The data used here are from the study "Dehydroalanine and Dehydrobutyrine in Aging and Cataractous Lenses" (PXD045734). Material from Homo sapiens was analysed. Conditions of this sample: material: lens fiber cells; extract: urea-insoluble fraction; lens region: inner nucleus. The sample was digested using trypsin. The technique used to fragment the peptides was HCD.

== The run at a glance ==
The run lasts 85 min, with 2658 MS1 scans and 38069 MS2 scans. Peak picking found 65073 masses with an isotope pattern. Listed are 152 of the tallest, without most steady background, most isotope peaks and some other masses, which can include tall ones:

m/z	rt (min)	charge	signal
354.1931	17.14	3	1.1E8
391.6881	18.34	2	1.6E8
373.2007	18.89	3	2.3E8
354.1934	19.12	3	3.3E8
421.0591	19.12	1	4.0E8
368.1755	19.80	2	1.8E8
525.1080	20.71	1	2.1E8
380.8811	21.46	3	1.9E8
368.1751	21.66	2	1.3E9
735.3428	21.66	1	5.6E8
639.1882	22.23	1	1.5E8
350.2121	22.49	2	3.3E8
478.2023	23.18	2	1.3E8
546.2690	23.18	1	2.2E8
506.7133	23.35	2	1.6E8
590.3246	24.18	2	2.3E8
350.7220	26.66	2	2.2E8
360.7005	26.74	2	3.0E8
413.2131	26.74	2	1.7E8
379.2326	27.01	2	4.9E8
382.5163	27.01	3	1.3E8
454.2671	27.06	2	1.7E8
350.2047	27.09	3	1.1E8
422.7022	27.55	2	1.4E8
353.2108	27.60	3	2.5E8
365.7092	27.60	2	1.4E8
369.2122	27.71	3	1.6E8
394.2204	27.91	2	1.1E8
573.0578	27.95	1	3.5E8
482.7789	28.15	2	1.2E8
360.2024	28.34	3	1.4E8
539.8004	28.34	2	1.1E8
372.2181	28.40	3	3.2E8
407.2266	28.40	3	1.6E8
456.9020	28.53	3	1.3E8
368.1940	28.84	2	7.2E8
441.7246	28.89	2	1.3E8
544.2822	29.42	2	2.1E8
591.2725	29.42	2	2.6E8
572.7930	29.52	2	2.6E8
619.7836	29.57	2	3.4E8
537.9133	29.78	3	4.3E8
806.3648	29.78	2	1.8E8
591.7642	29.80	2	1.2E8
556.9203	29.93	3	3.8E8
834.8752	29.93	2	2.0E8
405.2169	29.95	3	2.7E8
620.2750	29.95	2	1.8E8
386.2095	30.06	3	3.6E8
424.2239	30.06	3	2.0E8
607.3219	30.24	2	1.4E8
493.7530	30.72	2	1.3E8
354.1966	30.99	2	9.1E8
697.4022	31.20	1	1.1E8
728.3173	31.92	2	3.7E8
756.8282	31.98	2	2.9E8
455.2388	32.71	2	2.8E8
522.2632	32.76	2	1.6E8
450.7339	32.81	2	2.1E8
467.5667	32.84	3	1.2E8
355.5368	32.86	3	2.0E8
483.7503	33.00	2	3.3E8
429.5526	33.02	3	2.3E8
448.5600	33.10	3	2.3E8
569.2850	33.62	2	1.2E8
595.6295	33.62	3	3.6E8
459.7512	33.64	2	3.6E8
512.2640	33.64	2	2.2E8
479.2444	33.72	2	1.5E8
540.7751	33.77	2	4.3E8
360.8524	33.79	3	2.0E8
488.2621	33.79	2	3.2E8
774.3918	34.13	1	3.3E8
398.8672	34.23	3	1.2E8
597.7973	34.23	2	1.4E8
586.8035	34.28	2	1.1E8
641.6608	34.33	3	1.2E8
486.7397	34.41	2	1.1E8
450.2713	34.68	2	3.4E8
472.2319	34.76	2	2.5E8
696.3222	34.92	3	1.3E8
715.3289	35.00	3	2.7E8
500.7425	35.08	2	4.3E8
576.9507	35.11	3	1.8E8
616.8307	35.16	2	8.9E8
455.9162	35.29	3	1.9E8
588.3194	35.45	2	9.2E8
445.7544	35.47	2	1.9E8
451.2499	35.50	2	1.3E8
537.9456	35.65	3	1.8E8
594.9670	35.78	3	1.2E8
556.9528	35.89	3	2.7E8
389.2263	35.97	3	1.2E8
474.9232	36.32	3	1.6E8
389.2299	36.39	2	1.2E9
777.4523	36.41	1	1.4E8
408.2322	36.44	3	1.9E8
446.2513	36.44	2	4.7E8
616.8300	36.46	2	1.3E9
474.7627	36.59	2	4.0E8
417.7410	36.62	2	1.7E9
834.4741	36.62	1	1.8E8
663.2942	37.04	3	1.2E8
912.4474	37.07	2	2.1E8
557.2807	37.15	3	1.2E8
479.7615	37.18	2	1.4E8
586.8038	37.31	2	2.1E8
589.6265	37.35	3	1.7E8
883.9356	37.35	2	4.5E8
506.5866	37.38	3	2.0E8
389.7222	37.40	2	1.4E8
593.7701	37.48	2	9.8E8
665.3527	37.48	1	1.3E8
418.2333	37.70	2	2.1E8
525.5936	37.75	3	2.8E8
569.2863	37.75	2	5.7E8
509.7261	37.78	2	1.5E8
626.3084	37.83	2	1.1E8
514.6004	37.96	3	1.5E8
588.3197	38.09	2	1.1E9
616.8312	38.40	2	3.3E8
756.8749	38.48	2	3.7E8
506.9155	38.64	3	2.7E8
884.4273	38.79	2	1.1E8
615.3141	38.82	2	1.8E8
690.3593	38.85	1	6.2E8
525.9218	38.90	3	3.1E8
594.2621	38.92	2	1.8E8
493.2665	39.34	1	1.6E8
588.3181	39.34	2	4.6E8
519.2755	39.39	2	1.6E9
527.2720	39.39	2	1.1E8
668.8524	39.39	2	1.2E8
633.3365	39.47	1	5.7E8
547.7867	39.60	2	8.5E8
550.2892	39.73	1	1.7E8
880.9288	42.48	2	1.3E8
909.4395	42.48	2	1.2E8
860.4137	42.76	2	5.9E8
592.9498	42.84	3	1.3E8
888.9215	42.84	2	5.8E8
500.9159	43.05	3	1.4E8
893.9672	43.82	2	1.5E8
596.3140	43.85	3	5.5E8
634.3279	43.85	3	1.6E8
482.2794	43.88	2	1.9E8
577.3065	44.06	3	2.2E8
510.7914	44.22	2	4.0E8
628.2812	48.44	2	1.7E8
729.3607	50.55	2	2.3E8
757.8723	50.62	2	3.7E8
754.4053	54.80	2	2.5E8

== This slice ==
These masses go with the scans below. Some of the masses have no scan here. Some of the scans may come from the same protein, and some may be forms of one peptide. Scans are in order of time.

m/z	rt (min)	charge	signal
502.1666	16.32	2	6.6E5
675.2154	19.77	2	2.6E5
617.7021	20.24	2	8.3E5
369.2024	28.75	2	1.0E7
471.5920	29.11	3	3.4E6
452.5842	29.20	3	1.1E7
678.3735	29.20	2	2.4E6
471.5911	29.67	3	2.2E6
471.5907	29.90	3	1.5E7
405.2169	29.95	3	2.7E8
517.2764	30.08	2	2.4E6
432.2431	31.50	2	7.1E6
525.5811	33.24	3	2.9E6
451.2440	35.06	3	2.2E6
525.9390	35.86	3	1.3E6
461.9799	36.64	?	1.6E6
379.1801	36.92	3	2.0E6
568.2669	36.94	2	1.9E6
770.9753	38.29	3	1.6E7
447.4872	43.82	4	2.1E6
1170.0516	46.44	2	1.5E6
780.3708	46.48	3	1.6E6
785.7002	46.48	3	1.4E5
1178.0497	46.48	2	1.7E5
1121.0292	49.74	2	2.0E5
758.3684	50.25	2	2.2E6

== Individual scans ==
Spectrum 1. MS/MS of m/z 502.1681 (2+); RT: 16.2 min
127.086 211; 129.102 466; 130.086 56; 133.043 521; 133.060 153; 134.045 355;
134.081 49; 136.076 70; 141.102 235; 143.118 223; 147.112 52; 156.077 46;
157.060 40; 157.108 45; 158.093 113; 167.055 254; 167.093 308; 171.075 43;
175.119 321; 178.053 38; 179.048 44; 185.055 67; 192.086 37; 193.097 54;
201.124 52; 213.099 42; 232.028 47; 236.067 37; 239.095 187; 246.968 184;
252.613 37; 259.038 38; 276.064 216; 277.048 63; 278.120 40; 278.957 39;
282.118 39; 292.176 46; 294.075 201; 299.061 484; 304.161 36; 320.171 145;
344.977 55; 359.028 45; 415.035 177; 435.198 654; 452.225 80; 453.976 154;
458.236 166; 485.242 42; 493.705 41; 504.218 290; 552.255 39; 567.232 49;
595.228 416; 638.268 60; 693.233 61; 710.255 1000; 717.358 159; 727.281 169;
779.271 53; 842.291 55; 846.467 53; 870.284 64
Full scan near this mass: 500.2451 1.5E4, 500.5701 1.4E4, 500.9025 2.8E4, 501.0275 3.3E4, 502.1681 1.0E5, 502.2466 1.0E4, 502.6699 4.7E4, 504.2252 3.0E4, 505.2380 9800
Peak identities: 134.045 (y1); 294.075 (y2); 320.171 (b2); 435.198 (b3); 595.228 (b4); 710.255 (b5); 870.284 (b6); 276.064 (y2-H2O); 693.233 (b5-NH3); 292.176 (a2); 567.232 (a4); 842.291 (a6); 133.043 (Imm-C(cam)); 136.076 (Imm-Y)
Suggested sequence: RYDC[Carbamidomethyl]DC[Carbamidomethyl]D - 98%

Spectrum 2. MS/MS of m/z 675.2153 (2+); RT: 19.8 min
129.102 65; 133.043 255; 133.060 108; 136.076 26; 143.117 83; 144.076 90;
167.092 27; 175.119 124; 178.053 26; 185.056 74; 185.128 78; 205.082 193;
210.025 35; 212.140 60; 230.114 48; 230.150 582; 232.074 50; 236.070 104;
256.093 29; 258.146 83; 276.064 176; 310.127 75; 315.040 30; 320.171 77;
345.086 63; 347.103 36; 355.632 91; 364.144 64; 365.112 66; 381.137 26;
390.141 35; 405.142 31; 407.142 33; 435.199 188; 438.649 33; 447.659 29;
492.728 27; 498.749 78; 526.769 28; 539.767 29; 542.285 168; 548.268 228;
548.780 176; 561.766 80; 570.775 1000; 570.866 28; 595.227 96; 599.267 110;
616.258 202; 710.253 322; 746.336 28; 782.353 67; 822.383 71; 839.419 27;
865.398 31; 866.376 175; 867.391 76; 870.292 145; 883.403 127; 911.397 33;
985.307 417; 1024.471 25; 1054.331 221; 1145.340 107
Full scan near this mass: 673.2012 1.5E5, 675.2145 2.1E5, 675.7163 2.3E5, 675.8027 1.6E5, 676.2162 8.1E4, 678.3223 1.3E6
Relative to scan 1, the neutral mass is about 346.09 Da heavier. The peaks in common include that scan's b2, b3, b4, b5 and b6.
Peak identities: 205.082 (y2); 365.112 (y3); 320.171 (b2); 435.199 (b3); 595.227 (b4); 710.253 (b5); 355.632 (b5(2+)); 870.292 (b6); 985.307 (b7); 1145.340 (b8); 347.103 (y3-H2O); 133.043 (Imm-C(cam)); 136.076 (Imm-Y)
Suggested sequence: RYDC[Carbamidomethyl]DC[Carbamidomethyl]DC[Carbamidomethyl]AD - 99%

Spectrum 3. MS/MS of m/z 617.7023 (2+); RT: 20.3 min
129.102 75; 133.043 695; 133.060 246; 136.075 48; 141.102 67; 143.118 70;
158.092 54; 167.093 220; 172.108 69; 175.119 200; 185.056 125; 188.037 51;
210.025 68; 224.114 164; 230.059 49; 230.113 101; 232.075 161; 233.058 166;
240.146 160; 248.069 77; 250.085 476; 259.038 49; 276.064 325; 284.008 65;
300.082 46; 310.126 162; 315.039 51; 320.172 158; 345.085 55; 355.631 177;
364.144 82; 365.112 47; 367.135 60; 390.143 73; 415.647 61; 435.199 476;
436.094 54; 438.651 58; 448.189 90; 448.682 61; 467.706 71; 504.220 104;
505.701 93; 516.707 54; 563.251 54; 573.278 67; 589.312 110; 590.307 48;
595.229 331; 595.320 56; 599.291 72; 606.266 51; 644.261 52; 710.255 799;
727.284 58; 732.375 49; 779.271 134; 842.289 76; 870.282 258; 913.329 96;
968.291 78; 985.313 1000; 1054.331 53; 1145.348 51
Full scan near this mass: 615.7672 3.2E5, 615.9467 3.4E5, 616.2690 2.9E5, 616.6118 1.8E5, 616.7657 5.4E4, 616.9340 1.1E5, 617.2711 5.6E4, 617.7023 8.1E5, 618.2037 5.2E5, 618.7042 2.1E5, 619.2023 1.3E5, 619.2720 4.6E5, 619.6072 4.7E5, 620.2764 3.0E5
Against scan 2, the neutral mass is about 115.03 Da lighter. The peaks in common include that scan's b2, b3, b4, b5, b5(2+), b6, b7 and b8. Shifted by that mass: scan 2's y3 to 250.085 (y2 here).
Peak identities: 250.085 (y2); 365.112 (y3); 320.172 (b2); 435.199 (b3); 595.229 (b4); 710.255 (b5); 355.631 (b5(2+)); 870.282 (b6); 985.313 (b7); 1145.348 (b8); 232.075 (y2-H2O); 968.291 (b7-NH3); 842.289 (a6); 248.069 (internal DC[Carbamidomethyl]-CO); 276.064 (internal DC[Carbamidomethyl]); 436.094 (internal C[Carbamidomethyl]DC[Carbamidomethyl]); 133.043 (Imm-C(cam)); 136.075 (Imm-Y)
Suggested sequence: RYDC[Carbamidomethyl]DC[Carbamidomethyl]DC[Carbamidomethyl]A - 99%

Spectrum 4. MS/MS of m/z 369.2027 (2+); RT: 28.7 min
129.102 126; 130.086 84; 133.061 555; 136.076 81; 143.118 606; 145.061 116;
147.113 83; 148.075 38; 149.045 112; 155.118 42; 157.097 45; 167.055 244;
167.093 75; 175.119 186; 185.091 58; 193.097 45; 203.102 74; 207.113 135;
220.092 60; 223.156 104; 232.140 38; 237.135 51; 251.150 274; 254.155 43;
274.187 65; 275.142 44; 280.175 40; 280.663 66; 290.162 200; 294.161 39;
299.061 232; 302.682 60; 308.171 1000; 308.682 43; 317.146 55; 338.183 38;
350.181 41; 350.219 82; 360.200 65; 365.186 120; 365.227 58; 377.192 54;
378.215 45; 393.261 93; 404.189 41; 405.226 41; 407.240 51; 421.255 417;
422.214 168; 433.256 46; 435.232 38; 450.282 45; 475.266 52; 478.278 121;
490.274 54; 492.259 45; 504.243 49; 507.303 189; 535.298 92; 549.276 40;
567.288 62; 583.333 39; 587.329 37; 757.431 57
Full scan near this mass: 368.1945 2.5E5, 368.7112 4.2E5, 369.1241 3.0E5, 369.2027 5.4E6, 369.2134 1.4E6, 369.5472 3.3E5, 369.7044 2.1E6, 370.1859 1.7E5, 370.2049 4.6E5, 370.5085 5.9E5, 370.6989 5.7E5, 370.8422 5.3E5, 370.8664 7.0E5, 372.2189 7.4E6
Peak identities: 133.061 (y2); 220.092 (y3); 317.146 (y4); 567.288 (y6); 308.171 (b3); 421.255 (b4); 549.276 (y6-H2O); 275.142 (y6-H2O(2+)); 290.162 (b3-H2O); 587.329 (b6-H2O); 143.118 (a2); 280.175 (a3); 393.261 (a4); 145.061 (internal SG); 157.097 (internal PS-CO); 185.091 (internal PS); 223.156 (internal HL-CO); 237.135 (internal VH); 251.150 (internal HL); 350.219 (internal VHL); 435.232 (internal HLPS)
Suggested sequence: AVHLPSGG - 98%

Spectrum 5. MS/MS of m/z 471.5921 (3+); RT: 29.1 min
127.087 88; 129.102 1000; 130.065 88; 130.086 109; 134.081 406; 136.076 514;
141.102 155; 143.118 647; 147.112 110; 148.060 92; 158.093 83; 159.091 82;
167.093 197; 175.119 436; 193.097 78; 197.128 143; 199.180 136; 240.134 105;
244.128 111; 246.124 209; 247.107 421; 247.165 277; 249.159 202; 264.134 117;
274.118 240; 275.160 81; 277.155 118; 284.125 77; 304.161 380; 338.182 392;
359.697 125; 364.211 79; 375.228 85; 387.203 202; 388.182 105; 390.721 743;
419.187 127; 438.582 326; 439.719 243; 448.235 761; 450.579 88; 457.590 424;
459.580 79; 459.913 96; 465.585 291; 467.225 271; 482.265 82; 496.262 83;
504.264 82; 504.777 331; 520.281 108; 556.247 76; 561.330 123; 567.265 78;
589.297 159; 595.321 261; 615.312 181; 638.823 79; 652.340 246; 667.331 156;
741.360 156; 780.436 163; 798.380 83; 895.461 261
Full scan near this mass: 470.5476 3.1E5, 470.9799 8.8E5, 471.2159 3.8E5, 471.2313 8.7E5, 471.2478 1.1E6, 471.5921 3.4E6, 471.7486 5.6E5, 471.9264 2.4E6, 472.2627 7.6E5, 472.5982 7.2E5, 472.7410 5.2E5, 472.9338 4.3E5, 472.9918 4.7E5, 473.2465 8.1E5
Peak identities: 175.119 (y1); 338.182 (y2); 467.225 (y3); 652.340 (y4); 780.436 (y5); 390.721 (y5(2+)); 895.461 (y6); 448.235 (y6(2+)); 504.777 (y7(2+)); 158.093 (y1-NH3); 439.719 (y6-NH3(2+)); 496.262 (y7-NH3(2+)); 274.118 (b2-H2O); 387.203 (b3-H2O); 388.182 (b3-NH3); 615.312 (b5-H2O); 264.134 (a2); 465.585 (prec-H2O(3+)); 244.128 (internal DK); 249.159 (internal YL-CO); 277.155 (internal YL); 136.076 (Imm-Y)
Suggested sequence: QYLLDKK[Carbamidomethyl]EYR - 40%; or QYLLDK[Carbamidomethyl]KEYR - 35%; or other - 25%
The fragments leave the site open.

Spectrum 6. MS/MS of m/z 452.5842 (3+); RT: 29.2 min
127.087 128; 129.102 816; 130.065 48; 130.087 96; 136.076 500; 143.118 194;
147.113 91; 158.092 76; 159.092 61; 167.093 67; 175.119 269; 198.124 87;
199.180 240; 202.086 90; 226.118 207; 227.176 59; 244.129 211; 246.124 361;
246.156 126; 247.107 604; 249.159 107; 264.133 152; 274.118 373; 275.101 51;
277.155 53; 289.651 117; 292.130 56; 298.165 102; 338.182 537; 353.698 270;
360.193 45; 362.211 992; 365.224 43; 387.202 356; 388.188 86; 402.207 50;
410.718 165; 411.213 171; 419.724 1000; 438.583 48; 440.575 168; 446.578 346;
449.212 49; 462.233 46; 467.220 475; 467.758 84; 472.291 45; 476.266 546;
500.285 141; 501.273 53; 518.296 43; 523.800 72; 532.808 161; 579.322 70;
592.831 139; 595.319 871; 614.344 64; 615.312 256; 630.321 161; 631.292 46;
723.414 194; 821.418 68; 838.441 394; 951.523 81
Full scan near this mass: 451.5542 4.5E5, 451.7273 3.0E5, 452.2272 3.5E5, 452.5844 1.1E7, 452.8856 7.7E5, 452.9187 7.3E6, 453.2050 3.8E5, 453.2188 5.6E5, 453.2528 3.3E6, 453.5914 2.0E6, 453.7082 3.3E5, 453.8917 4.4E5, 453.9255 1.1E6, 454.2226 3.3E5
Peak identities: 175.119 (y1); 338.182 (y2); 467.220 (y3); 595.319 (y4); 298.165 (y4(2+)); 723.414 (y5); 362.211 (y5(2+)); 838.441 (y6); 419.724 (y6(2+)); 951.523 (y7); 476.266 (y7(2+)); 532.808 (y8(2+)); 614.344 (y9(2+)); 292.130 (b2); 518.296 (b4); 158.092 (y1-NH3); 449.212 (y3-H2O); 289.651 (y4-NH3(2+)); 353.698 (y5-NH3(2+)); 821.418 (y6-NH3); 410.718 (y6-H2O(2+)); 411.213 (y6-NH3(2+)); 467.758 (y7-NH3(2+)); 523.800 (y8-H2O(2+)); 274.118 (b2-H2O); 275.101 (b2-NH3); 387.202 (b3-H2O); 388.188 (b3-NH3); 500.285 (b4-H2O); 501.273 (b4-NH3); 615.312 (b5-H2O); 264.133 (a2); 446.578 (prec-H2O(3+)); 199.180 (internal LL-CO); 227.176 (internal LL); 244.129 (internal DK); 249.159 (internal YL-CO); 277.155 (internal YL); 136.076 (Imm-Y)
Suggested sequence: QYLLDKKEYR - 99%

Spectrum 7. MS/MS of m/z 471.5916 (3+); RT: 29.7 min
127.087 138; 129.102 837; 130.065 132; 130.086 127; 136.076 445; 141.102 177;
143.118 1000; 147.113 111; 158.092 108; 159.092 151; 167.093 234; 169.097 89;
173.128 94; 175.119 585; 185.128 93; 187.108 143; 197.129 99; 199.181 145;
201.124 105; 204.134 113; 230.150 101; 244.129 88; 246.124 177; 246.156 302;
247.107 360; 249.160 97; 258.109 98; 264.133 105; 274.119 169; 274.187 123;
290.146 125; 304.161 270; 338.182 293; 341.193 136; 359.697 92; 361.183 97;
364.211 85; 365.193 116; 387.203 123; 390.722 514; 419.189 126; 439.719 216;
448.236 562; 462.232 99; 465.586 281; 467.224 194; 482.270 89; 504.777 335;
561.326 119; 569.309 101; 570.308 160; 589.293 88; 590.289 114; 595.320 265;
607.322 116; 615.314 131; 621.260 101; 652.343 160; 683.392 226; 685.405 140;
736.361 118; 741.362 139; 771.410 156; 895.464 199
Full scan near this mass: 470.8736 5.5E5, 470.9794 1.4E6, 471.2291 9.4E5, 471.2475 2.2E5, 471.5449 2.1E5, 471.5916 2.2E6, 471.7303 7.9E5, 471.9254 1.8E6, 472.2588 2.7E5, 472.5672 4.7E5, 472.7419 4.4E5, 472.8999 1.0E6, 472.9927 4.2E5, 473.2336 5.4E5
Peak identities: 175.119 (y1); 338.182 (y2); 467.224 (y3); 595.320 (y4); 390.722 (y5(2+)); 895.464 (y6); 448.236 (y6(2+)); 504.777 (y7(2+)); 158.092 (y1-NH3); 439.719 (y6-NH3(2+)); 274.119 (b2-H2O); 387.203 (b3-H2O); 615.314 (b5-H2O); 264.133 (a2); 465.586 (prec-H2O(3+)); 136.076 (Imm-Y)
Suggested sequence: QYLLDK[Carbamidomethyl]KEYR - 40%; or QYLLDKK[Carbamidomethyl]EYR - 30%; or other - 30%
The fragments leave the site open.

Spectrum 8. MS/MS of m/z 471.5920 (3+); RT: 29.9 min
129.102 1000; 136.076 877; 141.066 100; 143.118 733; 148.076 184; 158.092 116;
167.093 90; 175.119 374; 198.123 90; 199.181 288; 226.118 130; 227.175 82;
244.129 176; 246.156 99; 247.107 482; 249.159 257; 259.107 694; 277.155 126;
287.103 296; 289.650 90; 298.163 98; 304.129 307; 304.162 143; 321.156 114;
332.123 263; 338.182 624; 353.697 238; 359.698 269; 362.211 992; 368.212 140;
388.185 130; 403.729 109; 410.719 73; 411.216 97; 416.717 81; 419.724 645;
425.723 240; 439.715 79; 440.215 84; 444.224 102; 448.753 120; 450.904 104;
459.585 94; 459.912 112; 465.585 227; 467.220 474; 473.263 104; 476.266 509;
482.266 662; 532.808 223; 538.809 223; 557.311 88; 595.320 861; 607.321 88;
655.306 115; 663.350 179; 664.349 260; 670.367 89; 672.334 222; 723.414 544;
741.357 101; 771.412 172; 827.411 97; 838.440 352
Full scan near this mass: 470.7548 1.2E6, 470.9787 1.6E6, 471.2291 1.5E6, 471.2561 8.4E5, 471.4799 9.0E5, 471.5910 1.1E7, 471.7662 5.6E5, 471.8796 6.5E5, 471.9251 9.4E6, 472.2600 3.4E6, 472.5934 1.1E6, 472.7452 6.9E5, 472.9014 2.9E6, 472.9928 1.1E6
Peak identities: 175.119 (y1); 338.182 (y2); 467.220 (y3); 595.320 (y4); 298.163 (y4(2+)); 723.414 (y5); 362.211 (y5(2+)); 838.440 (y6); 419.724 (y6(2+)); 476.266 (y7(2+)); 532.808 (y8(2+)); 289.650 (y4-NH3(2+)); 353.697 (y5-NH3(2+)); 410.719 (y6-H2O(2+)); 332.123 (b2-NH3); 444.224 (b3-H2O); 557.311 (b4-H2O); 672.334 (b5-H2O); 158.092 (a1); 321.156 (a2); 465.585 (prec-H2O(3+)); 199.181 (internal LL-CO); 227.175 (internal LL); 244.129 (internal DK); 249.159 (internal YL-CO); 277.155 (internal YL); 136.076 (Imm-Y)
Suggested sequence: [Carbamidomethyl]-QYLLDKKEYR - 50%; or other - 50%

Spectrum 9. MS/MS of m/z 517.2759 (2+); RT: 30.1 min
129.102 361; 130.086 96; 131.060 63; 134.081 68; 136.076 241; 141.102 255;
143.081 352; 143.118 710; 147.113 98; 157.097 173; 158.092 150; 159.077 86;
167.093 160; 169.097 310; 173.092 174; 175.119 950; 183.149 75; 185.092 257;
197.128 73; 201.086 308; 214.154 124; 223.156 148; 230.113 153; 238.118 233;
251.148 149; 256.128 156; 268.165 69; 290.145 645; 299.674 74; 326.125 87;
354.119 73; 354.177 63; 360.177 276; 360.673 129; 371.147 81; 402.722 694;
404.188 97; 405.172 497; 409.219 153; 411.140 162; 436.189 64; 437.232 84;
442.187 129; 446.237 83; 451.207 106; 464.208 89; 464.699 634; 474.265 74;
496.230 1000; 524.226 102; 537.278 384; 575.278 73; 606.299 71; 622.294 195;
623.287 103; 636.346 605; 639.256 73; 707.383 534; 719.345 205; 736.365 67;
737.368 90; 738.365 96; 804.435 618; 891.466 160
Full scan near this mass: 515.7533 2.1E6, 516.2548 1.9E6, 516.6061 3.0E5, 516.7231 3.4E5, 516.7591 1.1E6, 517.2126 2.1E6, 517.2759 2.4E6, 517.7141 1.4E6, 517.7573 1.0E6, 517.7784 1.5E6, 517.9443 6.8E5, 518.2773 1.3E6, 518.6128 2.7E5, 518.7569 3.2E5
Peak identities: 175.119 (y1); 409.219 (y3); 537.278 (y4); 636.346 (y5); 707.383 (y6); 804.435 (y7); 402.722 (y7(2+)); 891.466 (y8); 446.237 (y8(2+)); 143.081 (b2); 230.113 (b3); 158.092 (y1-NH3); 437.232 (y8-H2O(2+)); 238.118 (internal ASP-H2O); 256.128 (internal ASP); 268.165 (internal PAV)
Suggested sequence: AASPAVQSFR - 99%

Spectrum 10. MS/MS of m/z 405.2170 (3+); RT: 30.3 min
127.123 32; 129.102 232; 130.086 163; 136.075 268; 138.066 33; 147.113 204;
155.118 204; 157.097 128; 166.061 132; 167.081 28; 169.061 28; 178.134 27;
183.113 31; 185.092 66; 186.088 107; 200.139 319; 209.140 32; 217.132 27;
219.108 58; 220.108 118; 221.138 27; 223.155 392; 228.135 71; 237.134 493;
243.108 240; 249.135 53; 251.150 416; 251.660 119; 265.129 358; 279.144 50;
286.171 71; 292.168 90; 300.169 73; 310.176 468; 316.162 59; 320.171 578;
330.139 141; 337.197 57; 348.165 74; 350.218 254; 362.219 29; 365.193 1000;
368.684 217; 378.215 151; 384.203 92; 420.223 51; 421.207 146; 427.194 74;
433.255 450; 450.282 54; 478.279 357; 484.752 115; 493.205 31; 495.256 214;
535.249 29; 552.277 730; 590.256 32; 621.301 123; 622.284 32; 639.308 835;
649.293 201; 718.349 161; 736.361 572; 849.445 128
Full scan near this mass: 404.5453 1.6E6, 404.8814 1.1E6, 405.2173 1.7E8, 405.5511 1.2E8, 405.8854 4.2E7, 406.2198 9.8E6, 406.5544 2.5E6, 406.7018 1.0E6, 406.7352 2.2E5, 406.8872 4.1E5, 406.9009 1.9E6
Peak identities: 147.113 (y1); 310.176 (y2); 495.256 (y4); 552.277 (y5); 639.308 (y6); 736.361 (y7); 368.684 (y7(2+)); 849.445 (y8); 228.135 (b2); 365.193 (b3); 478.279 (b4); 129.102 (y1-H2O); 130.086 (y1-NH3); 420.223 (y3-H2O); 421.207 (y3-NH3); 535.249 (y5-NH3); 621.301 (y6-H2O); 622.284 (y6-NH3); 718.349 (y7-H2O); 484.752 (y9-H2O(2+)); 200.139 (a2); 337.197 (a3); 450.282 (a4); 157.097 (internal PS-CO); 167.081 (internal PS-H2O); 185.092 (internal PS); 186.088 (internal GQ); 209.140 (internal VH-CO); 223.155 (internal HL-CO); 237.134 (internal VH); 243.108 (internal GGQ); 251.150 (internal HL); 330.139 (internal SGGQ); 350.218 (internal VHL); 427.194 (internal PSGGQ); 590.256 (internal PSGGQY); 136.075 (Imm-Y)
Suggested sequence: [Carbamidomethyl]-AVHLPSGGQYK - 75%; or other - 25%

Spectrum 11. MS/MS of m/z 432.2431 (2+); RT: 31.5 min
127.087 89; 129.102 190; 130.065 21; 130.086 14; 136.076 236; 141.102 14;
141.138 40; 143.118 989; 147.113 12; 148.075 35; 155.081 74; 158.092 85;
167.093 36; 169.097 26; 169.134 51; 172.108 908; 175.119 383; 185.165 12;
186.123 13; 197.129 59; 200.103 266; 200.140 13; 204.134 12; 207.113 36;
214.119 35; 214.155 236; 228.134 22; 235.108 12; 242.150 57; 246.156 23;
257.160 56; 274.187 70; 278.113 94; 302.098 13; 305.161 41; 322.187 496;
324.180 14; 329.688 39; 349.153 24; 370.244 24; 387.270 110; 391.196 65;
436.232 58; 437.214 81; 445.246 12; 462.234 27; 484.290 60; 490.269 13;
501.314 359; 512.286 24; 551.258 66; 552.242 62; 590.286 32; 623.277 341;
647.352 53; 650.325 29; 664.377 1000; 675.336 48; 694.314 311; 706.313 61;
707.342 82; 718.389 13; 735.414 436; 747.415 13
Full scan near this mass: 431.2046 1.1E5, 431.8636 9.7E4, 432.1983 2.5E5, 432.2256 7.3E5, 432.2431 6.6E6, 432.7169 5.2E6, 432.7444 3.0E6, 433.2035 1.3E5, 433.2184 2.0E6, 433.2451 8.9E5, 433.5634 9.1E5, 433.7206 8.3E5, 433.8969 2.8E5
Peak identities: 175.119 (y1); 274.187 (y2); 387.270 (y3); 501.314 (y4); 664.377 (y5); 735.414 (y6); 200.103 (b2); 590.286 (b5); 158.092 (y1-NH3); 257.160 (y2-NH3); 370.244 (y3-NH3); 484.290 (y4-NH3); 647.352 (y5-NH3); 324.180 (y5-NH3(2+)); 718.389 (y6-NH3); 172.108 (a2); 200.140 (internal NL-CO); 207.113 (internal AY-CO); 228.134 (internal NL); 235.108 (internal AY); 278.113 (internal YN); 349.153 (internal AYN); 391.196 (internal YNL); 462.234 (internal AYNL); 136.076 (Imm-Y)
Suggested sequence: [Carbamidomethyl]-AAYNLVR - 85%; or other - 15%

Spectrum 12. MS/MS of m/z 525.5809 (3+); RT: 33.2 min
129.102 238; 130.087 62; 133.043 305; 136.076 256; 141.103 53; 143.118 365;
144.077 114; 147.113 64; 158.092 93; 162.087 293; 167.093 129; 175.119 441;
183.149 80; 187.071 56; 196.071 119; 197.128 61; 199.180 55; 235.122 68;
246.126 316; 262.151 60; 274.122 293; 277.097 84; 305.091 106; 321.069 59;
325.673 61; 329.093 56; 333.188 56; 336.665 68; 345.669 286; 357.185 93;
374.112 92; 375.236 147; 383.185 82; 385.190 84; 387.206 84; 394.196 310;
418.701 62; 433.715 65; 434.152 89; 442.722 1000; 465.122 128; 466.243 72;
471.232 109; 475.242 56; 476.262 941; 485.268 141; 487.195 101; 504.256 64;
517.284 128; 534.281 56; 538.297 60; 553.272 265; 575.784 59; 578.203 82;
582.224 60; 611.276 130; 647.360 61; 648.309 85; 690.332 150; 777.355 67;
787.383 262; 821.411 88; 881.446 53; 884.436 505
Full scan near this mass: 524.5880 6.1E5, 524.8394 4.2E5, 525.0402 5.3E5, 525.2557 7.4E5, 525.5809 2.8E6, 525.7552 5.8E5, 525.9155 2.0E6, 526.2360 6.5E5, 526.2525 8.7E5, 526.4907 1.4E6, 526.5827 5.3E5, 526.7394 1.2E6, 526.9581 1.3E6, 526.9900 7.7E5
Peak identities: 175.119 (y1); 466.243 (y4); 553.272 (y5); 690.332 (y6); 345.669 (y6(2+)); 787.383 (y7); 394.196 (y7(2+)); 884.436 (y8); 442.722 (y8(2+)); 305.091 (b2); 465.122 (b3); 578.203 (b4); 158.092 (y1-NH3); 336.665 (y6-H2O(2+)); 385.190 (y7-H2O(2+)); 433.715 (y8-H2O(2+)); 277.097 (a2); 246.126 (internal C[Carbamidomethyl]L-CO); 274.122 (internal C[Carbamidomethyl]L); 321.069 (internal C[Carbamidomethyl]C[Carbamidomethyl]); 387.206 (internal C[Carbamidomethyl]LI); 434.152 (internal C[Carbamidomethyl]C[Carbamidomethyl]L); 133.043 (Imm-C(cam)); 136.076 (Imm-Y)
Suggested sequence: [Carbamidomethyl]-SC[Carbamidomethyl]C[Carbamidomethyl]LIPPHSGAYR - 90%

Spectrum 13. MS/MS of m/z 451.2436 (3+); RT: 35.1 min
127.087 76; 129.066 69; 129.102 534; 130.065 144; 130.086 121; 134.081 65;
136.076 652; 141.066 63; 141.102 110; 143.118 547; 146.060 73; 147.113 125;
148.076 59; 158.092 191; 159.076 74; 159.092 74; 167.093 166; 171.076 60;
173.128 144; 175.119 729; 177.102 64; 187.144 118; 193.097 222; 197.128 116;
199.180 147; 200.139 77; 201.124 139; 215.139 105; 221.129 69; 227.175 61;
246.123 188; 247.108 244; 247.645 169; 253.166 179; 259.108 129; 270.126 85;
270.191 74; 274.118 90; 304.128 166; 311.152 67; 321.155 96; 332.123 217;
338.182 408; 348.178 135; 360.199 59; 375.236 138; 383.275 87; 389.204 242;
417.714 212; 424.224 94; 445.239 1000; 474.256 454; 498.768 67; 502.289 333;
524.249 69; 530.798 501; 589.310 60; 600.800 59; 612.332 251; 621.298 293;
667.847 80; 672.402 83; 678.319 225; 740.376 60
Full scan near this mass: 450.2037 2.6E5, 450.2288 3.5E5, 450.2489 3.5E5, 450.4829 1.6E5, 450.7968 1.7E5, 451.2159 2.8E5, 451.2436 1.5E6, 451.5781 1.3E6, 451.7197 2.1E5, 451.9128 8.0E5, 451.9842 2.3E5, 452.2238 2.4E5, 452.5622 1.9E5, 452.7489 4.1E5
Peak identities: 175.119 (y1); 338.182 (y2); 524.249 (y3); 678.319 (y5); 417.714 (y6(2+)); 474.256 (y7(2+)); 530.798 (y8(2+)); 612.332 (y9(2+)); 158.092 (y1-NH3); 321.155 (y2-NH3); 274.118 (b2-H2O); 498.768 (b8-H2O(2+)); 445.239 (prec-H2O(3+)); 199.180 (internal LL-CO); 227.175 (internal LL); 270.191 (internal LR); 383.275 (internal LLR); 136.076 (Imm-Y)
Suggested sequence: QYLLRPGE[Carbamidomethyl]YR - 60%; or other - 40%

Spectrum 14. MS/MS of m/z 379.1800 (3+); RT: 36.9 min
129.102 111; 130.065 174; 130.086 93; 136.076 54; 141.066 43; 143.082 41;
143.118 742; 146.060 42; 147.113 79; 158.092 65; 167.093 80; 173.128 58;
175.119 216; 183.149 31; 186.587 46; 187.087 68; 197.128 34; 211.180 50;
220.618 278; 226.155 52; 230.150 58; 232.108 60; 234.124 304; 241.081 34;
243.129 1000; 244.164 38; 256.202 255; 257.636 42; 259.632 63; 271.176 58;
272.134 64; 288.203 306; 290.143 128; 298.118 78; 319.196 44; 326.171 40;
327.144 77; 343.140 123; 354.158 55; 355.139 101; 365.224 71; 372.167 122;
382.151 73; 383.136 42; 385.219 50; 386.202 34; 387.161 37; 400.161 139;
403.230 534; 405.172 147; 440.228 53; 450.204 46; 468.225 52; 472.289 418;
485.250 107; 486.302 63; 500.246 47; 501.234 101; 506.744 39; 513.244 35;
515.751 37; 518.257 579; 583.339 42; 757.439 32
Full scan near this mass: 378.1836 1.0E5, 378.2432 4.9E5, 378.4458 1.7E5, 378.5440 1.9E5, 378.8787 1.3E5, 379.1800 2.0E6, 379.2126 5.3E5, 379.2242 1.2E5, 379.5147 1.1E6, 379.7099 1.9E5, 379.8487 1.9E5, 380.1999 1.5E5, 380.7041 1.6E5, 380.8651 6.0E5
Peak identities: 175.119 (y1); 290.143 (y2); 403.230 (y3); 518.257 (y4); 259.632 (y4(2+)); 158.092 (y1-NH3); 272.134 (y2-H2O); 385.219 (y3-H2O); 386.202 (y3-NH3); 500.246 (y4-H2O); 501.234 (y4-NH3)
Suggested sequence: WTC[Carbamidomethyl]IGDLN[Deamidated]R - 98%

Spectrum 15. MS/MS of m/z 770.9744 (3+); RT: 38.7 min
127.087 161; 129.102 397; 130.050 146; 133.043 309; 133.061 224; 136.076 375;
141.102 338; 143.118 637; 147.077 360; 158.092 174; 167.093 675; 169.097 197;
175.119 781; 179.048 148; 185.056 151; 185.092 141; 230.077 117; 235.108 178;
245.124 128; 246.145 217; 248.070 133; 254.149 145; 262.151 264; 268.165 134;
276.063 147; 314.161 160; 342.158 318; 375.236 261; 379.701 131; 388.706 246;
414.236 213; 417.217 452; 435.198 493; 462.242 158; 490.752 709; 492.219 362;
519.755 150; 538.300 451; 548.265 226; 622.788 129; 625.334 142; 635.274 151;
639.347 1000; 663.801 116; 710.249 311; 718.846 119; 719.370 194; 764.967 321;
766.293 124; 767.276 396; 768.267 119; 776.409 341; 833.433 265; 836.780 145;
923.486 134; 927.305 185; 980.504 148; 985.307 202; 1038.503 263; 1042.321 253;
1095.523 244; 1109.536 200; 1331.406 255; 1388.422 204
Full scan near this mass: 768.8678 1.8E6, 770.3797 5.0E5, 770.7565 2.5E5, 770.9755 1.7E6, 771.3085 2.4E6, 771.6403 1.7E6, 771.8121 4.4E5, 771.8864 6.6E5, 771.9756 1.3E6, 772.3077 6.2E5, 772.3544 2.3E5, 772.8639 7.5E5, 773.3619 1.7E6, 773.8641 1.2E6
Peak identities: 175.119 (y1); 262.151 (y2); 375.236 (y3); 538.300 (y4); 639.347 (y5); 776.409 (y6); 388.706 (y6(2+)); 923.486 (y7); 462.242 (y7(2+)); 1038.503 (y8); 519.755 (y8(2+)); 1109.536 (y9); 492.219 (b3); 767.276 (b5); 927.305 (b6); 1042.321 (b7); 1388.422 (b10); 768.267 (b11(2+)); 836.780 (b12(2+)); 158.092 (y1-NH3); 245.124 (y2-NH3); 379.701 (y6-H2O(2+)); 764.967 (prec-H2O(3+)); 248.070 (internal DC[Carbamidomethyl]-CO); 276.063 (internal DC[Carbamidomethyl]); 133.043 (Imm-C(cam)); 136.076 (Imm-Y)
Suggested sequence: [Carbamidomethyl]-RYDC[Carbamidomethyl]DC[Carbamidomethyl]DC[Carbamidomethyl]ADFHTYLSR - 60%; or RYDC[Carbamidomethyl]D[Carbamidomethyl]C[Carbamidomethyl]DC[Carbamidomethyl]ADFHTYLSR - 5%; or RYD[Carbamidomethyl]C[Carbamidomethyl]DC[Carbamidomethyl]DC[Carbamidomethyl]ADFHTYLSR - 5%; or other - 30%
The fragments leave the site open.

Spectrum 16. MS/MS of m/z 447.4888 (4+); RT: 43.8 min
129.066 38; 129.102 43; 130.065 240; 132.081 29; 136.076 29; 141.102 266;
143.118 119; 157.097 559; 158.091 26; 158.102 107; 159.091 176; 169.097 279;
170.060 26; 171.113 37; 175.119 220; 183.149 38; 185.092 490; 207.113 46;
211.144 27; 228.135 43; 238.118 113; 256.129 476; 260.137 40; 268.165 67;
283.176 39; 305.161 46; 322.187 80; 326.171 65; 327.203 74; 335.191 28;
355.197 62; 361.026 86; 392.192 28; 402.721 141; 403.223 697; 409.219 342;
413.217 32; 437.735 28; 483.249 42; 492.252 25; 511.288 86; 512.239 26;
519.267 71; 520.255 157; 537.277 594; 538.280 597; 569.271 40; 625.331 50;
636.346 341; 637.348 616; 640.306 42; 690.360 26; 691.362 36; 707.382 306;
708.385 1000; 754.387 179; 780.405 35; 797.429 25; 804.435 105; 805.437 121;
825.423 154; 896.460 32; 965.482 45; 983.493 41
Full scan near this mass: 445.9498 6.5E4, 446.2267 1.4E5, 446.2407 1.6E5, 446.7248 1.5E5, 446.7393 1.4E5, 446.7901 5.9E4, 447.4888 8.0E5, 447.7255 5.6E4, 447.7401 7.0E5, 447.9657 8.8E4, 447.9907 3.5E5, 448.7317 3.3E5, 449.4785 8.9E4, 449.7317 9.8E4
Peak identities: 175.119 (y1); 322.187 (y2); 409.219 (y3); 537.277 (y4); 636.346 (y5); 707.382 (y6); 804.435 (y7); 402.721 (y7(2+)); 283.176 (b2); 511.288 (b4); 754.387 (b6); 825.423 (b7); 413.217 (b7(2+)); 896.460 (b8); 983.493 (b9); 492.252 (b9(2+)); 158.091 (y1-NH3); 305.161 (y2-NH3); 392.192 (y3-NH3); 519.267 (y4-H2O); 520.255 (y4-NH3); 260.137 (y4-H2O(2+)); 690.360 (y6-NH3); 965.482 (b9-H2O); 483.249 (b9-H2O(2+)); 797.429 (a7); 238.118 (internal ASP-H2O); 256.129 (internal ASP); 268.165 (internal PAV); 326.171 (internal PID); 355.197 (internal SPAV); 569.271 (internal PIDWG); 640.306 (internal PIDWGA); 159.091 (Imm-W)
Suggested sequence: [Carbamidomethyl]-KPIDWGAASPAVQSFR - 45%; or K[Carbamidomethyl]PIDWGAASPAVQSFR - 10%; or KPID[Carbamidomethyl]WGAASPAVQSFR - 5%; or other - 40%
The fragments leave the site open.

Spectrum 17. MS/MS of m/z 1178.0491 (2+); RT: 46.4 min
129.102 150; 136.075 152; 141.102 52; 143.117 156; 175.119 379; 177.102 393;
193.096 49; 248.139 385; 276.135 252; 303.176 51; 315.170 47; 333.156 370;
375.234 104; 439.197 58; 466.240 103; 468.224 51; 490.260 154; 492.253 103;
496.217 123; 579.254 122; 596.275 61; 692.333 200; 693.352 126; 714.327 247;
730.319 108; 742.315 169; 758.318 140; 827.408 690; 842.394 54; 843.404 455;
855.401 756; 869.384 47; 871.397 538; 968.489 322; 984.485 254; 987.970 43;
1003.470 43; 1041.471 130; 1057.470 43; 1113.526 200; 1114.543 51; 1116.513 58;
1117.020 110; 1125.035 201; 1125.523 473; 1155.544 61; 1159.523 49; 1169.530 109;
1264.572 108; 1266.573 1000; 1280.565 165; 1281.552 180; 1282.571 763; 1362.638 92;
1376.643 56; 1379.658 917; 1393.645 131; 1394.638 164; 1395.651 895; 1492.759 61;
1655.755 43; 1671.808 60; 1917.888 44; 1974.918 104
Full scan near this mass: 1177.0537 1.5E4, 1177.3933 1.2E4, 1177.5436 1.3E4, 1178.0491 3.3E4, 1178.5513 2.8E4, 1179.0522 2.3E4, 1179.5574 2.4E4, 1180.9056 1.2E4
Peak identities: 175.119 (y1); 303.176 (y2); 466.240 (y3); 692.333 (y5); 855.401 (y6); 1041.471 (y8); 1169.530 (y9); 1266.573 (y10); 1379.658 (y11); 1492.759 (y12); 333.156 (b3); 1362.638 (y11-NH3); 1003.470 (y16-NH3(2+)); 276.135 (internal FAG); 439.197 (internal FAGY); 136.075 (Imm-Y)
Suggested sequence: NFAGYM[Oxidation]YILPQGEYPEYQR - 95%

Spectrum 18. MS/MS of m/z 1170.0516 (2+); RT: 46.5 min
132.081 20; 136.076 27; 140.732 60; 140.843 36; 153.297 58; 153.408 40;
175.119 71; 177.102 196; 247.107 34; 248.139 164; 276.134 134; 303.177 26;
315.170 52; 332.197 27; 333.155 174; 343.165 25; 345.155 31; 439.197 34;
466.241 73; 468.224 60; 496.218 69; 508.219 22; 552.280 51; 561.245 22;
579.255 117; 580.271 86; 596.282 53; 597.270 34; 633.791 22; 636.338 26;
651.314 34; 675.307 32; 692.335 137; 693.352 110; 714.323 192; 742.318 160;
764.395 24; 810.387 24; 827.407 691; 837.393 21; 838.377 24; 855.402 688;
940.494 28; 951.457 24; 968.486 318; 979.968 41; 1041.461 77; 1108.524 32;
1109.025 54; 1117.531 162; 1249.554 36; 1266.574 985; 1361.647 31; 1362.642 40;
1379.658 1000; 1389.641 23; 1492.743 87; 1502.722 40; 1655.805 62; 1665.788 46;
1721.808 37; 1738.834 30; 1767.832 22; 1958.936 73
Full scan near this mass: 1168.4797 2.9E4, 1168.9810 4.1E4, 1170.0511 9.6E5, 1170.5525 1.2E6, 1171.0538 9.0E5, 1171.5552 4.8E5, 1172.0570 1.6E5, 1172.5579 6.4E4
Compared with scan 17, this peptide measures about 15.99 Da lighter. Shared peaks include that scan's y2, y3, y5, y6, y8, y10, y11 and y12.
Peak identities: 175.119 (y1); 303.177 (y2); 466.241 (y3); 692.335 (y5); 855.402 (y6); 1041.461 (y8); 1266.574 (y10); 633.791 (y10(2+)); 1379.658 (y11); 1492.743 (y12); 1655.805 (y13); 333.155 (b3); 675.307 (y5-NH3); 837.393 (y6-H2O); 838.377 (y6-NH3); 1249.554 (y10-NH3); 1361.647 (y11-H2O); 1362.642 (y11-NH3); 276.134 (internal FAG); 439.197 (internal FAGY); 136.076 (Imm-Y)
Suggested sequence: NFAGYMYILPQGEYPEYQR - 95%

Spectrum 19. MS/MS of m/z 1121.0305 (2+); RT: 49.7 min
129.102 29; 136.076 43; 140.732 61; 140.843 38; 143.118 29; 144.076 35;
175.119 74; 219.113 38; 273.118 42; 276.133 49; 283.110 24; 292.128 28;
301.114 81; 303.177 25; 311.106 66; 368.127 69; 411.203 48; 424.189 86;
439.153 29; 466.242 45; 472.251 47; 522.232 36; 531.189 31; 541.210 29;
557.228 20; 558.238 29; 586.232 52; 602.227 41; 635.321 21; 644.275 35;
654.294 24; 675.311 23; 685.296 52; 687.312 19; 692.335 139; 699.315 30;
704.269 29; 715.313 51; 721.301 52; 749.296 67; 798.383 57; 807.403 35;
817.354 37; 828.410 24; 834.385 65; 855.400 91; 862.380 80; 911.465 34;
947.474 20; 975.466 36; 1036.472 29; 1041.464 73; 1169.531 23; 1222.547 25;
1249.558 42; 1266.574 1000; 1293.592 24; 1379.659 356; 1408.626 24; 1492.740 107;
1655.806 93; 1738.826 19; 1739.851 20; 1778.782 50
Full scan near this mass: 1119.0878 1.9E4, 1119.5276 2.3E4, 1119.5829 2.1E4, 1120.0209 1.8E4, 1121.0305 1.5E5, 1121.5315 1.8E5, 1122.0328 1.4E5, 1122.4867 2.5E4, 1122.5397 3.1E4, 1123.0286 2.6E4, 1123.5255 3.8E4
Against scan 17, this peptide measures about 114.04 Da lighter. Recurring here: that scan's y3, y5, y6, y8, y9, y10, y11 and y12. Shifted by that mass: that scan's b3 to 219.113 (b2 here).
Peak identities: 175.119 (y1); 303.177 (y2); 466.242 (y3); 692.335 (y5); 855.400 (y6); 1041.464 (y8); 1169.531 (y9); 1266.574 (y10); 1379.659 (y11); 1492.740 (y12); 1655.806 (y13); 828.410 (y13(2+)); 219.113 (b2); 276.133 (b3); 586.232 (b5); 749.296 (b6); 862.380 (b7); 975.466 (b8); 675.311 (y5-NH3); 1249.558 (y10-NH3); 522.232 (b5-CH4SO); 685.296 (b6-CH4SO); 798.383 (b7-CH4SO); 911.465 (b8-CH4SO); 558.238 (a5); 721.301 (a6); 834.385 (a7); 947.474 (a8); 283.110 (internal YM[Oxidation]-CO); 292.128 (internal YQ); 311.106 (internal YM[Oxidation]); 368.127 (internal GYM[Oxidation]); 424.189 (internal M[Oxidation]YI); 531.189 (internal GYM[Oxidation]Y); 136.076 (Imm-Y)
Suggested sequence: FAGYM[Oxidation]YILPQGEYPEYQR - 99%

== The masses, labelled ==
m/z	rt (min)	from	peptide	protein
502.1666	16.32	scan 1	RYDC[Carbamidomethyl]DC[Carbamidomethyl]D	CRYGS
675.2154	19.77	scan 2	RYDC[Carbamidomethyl]DC[Carbamidomethyl]DC[Carbamidomethyl]AD	CRYGS
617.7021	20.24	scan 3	RYDC[Carbamidomethyl]DC[Carbamidomethyl]DC[Carbamidomethyl]A	CRYGS
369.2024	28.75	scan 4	AVHLPSGG	CRYGS
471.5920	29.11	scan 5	QYLLDKK[Carbamidomethyl]EYR (only a guess)	CRYGS, if the peptide is right
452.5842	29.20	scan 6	QYLLDKKEYR	CRYGS
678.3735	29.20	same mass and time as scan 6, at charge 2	QYLLDKKEYR	CRYGS
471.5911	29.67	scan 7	QYLLDK[Carbamidomethyl]KEYR (only a guess)	CRYGS, if the peptide is right
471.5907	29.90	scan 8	[Carbamidomethyl]-QYLLDKKEYR (only a guess)	CRYGS, if the peptide is right
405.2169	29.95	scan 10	[Carbamidomethyl]-AVHLPSGGQYK (uncertain)	CRYGS, if the peptide is right
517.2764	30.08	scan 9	AASPAVQSFR	CRYGS
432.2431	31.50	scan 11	[Carbamidomethyl]-AAYNLVR	COTL1
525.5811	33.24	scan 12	[Carbamidomethyl]-SC[Carbamidomethyl]C[Carbamidomethyl]LIPPHSGAYR	CRYGB
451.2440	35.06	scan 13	QYLLRPGE[Carbamidomethyl]YR (uncertain)	CRYGB, if the peptide is right
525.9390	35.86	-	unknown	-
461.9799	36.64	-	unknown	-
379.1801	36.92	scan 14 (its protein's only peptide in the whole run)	WTC[Carbamidomethyl]IGDLN[Deamidated]R	DNASE2B (rests on one peptide)
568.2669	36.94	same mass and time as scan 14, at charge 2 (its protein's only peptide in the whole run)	WTC[Carbamidomethyl]IGDLN[Deamidated]R	DNASE2B (rests on one peptide)
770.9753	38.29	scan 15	[Carbamidomethyl]-RYDC[Carbamidomethyl]DC[Carbamidomethyl]DC[Carbamidomethyl]ADFHTYLSR (uncertain)	CRYGS, if the peptide is right
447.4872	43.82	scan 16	[Carbamidomethyl]-KPIDWGAASPAVQSFR (only a guess)	CRYGS, if the peptide is right
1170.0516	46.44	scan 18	NFAGYMYILPQGEYPEYQR	CRYGS
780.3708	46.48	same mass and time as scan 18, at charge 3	NFAGYMYILPQGEYPEYQR	CRYGS
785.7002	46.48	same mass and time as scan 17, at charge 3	NFAGYM[Oxidation]YILPQGEYPEYQR	CRYGS
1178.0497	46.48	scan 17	NFAGYM[Oxidation]YILPQGEYPEYQR	CRYGS
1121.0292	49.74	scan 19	FAGYM[Oxidation]YILPQGEYPEYQR	CRYGS
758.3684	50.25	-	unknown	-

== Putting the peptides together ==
- Scans 1, 2, 3, 4, 6, 9, 17, 18 and 19: 8 peptides of Gamma-crystallin S (CRYGS, P22914). These scans cover residues 20-29, 54-72, 85-92, 149-158 and 165-174 of its 178 residues. Scans 5, 7, 8, 10, 15 and 16 may belong here too.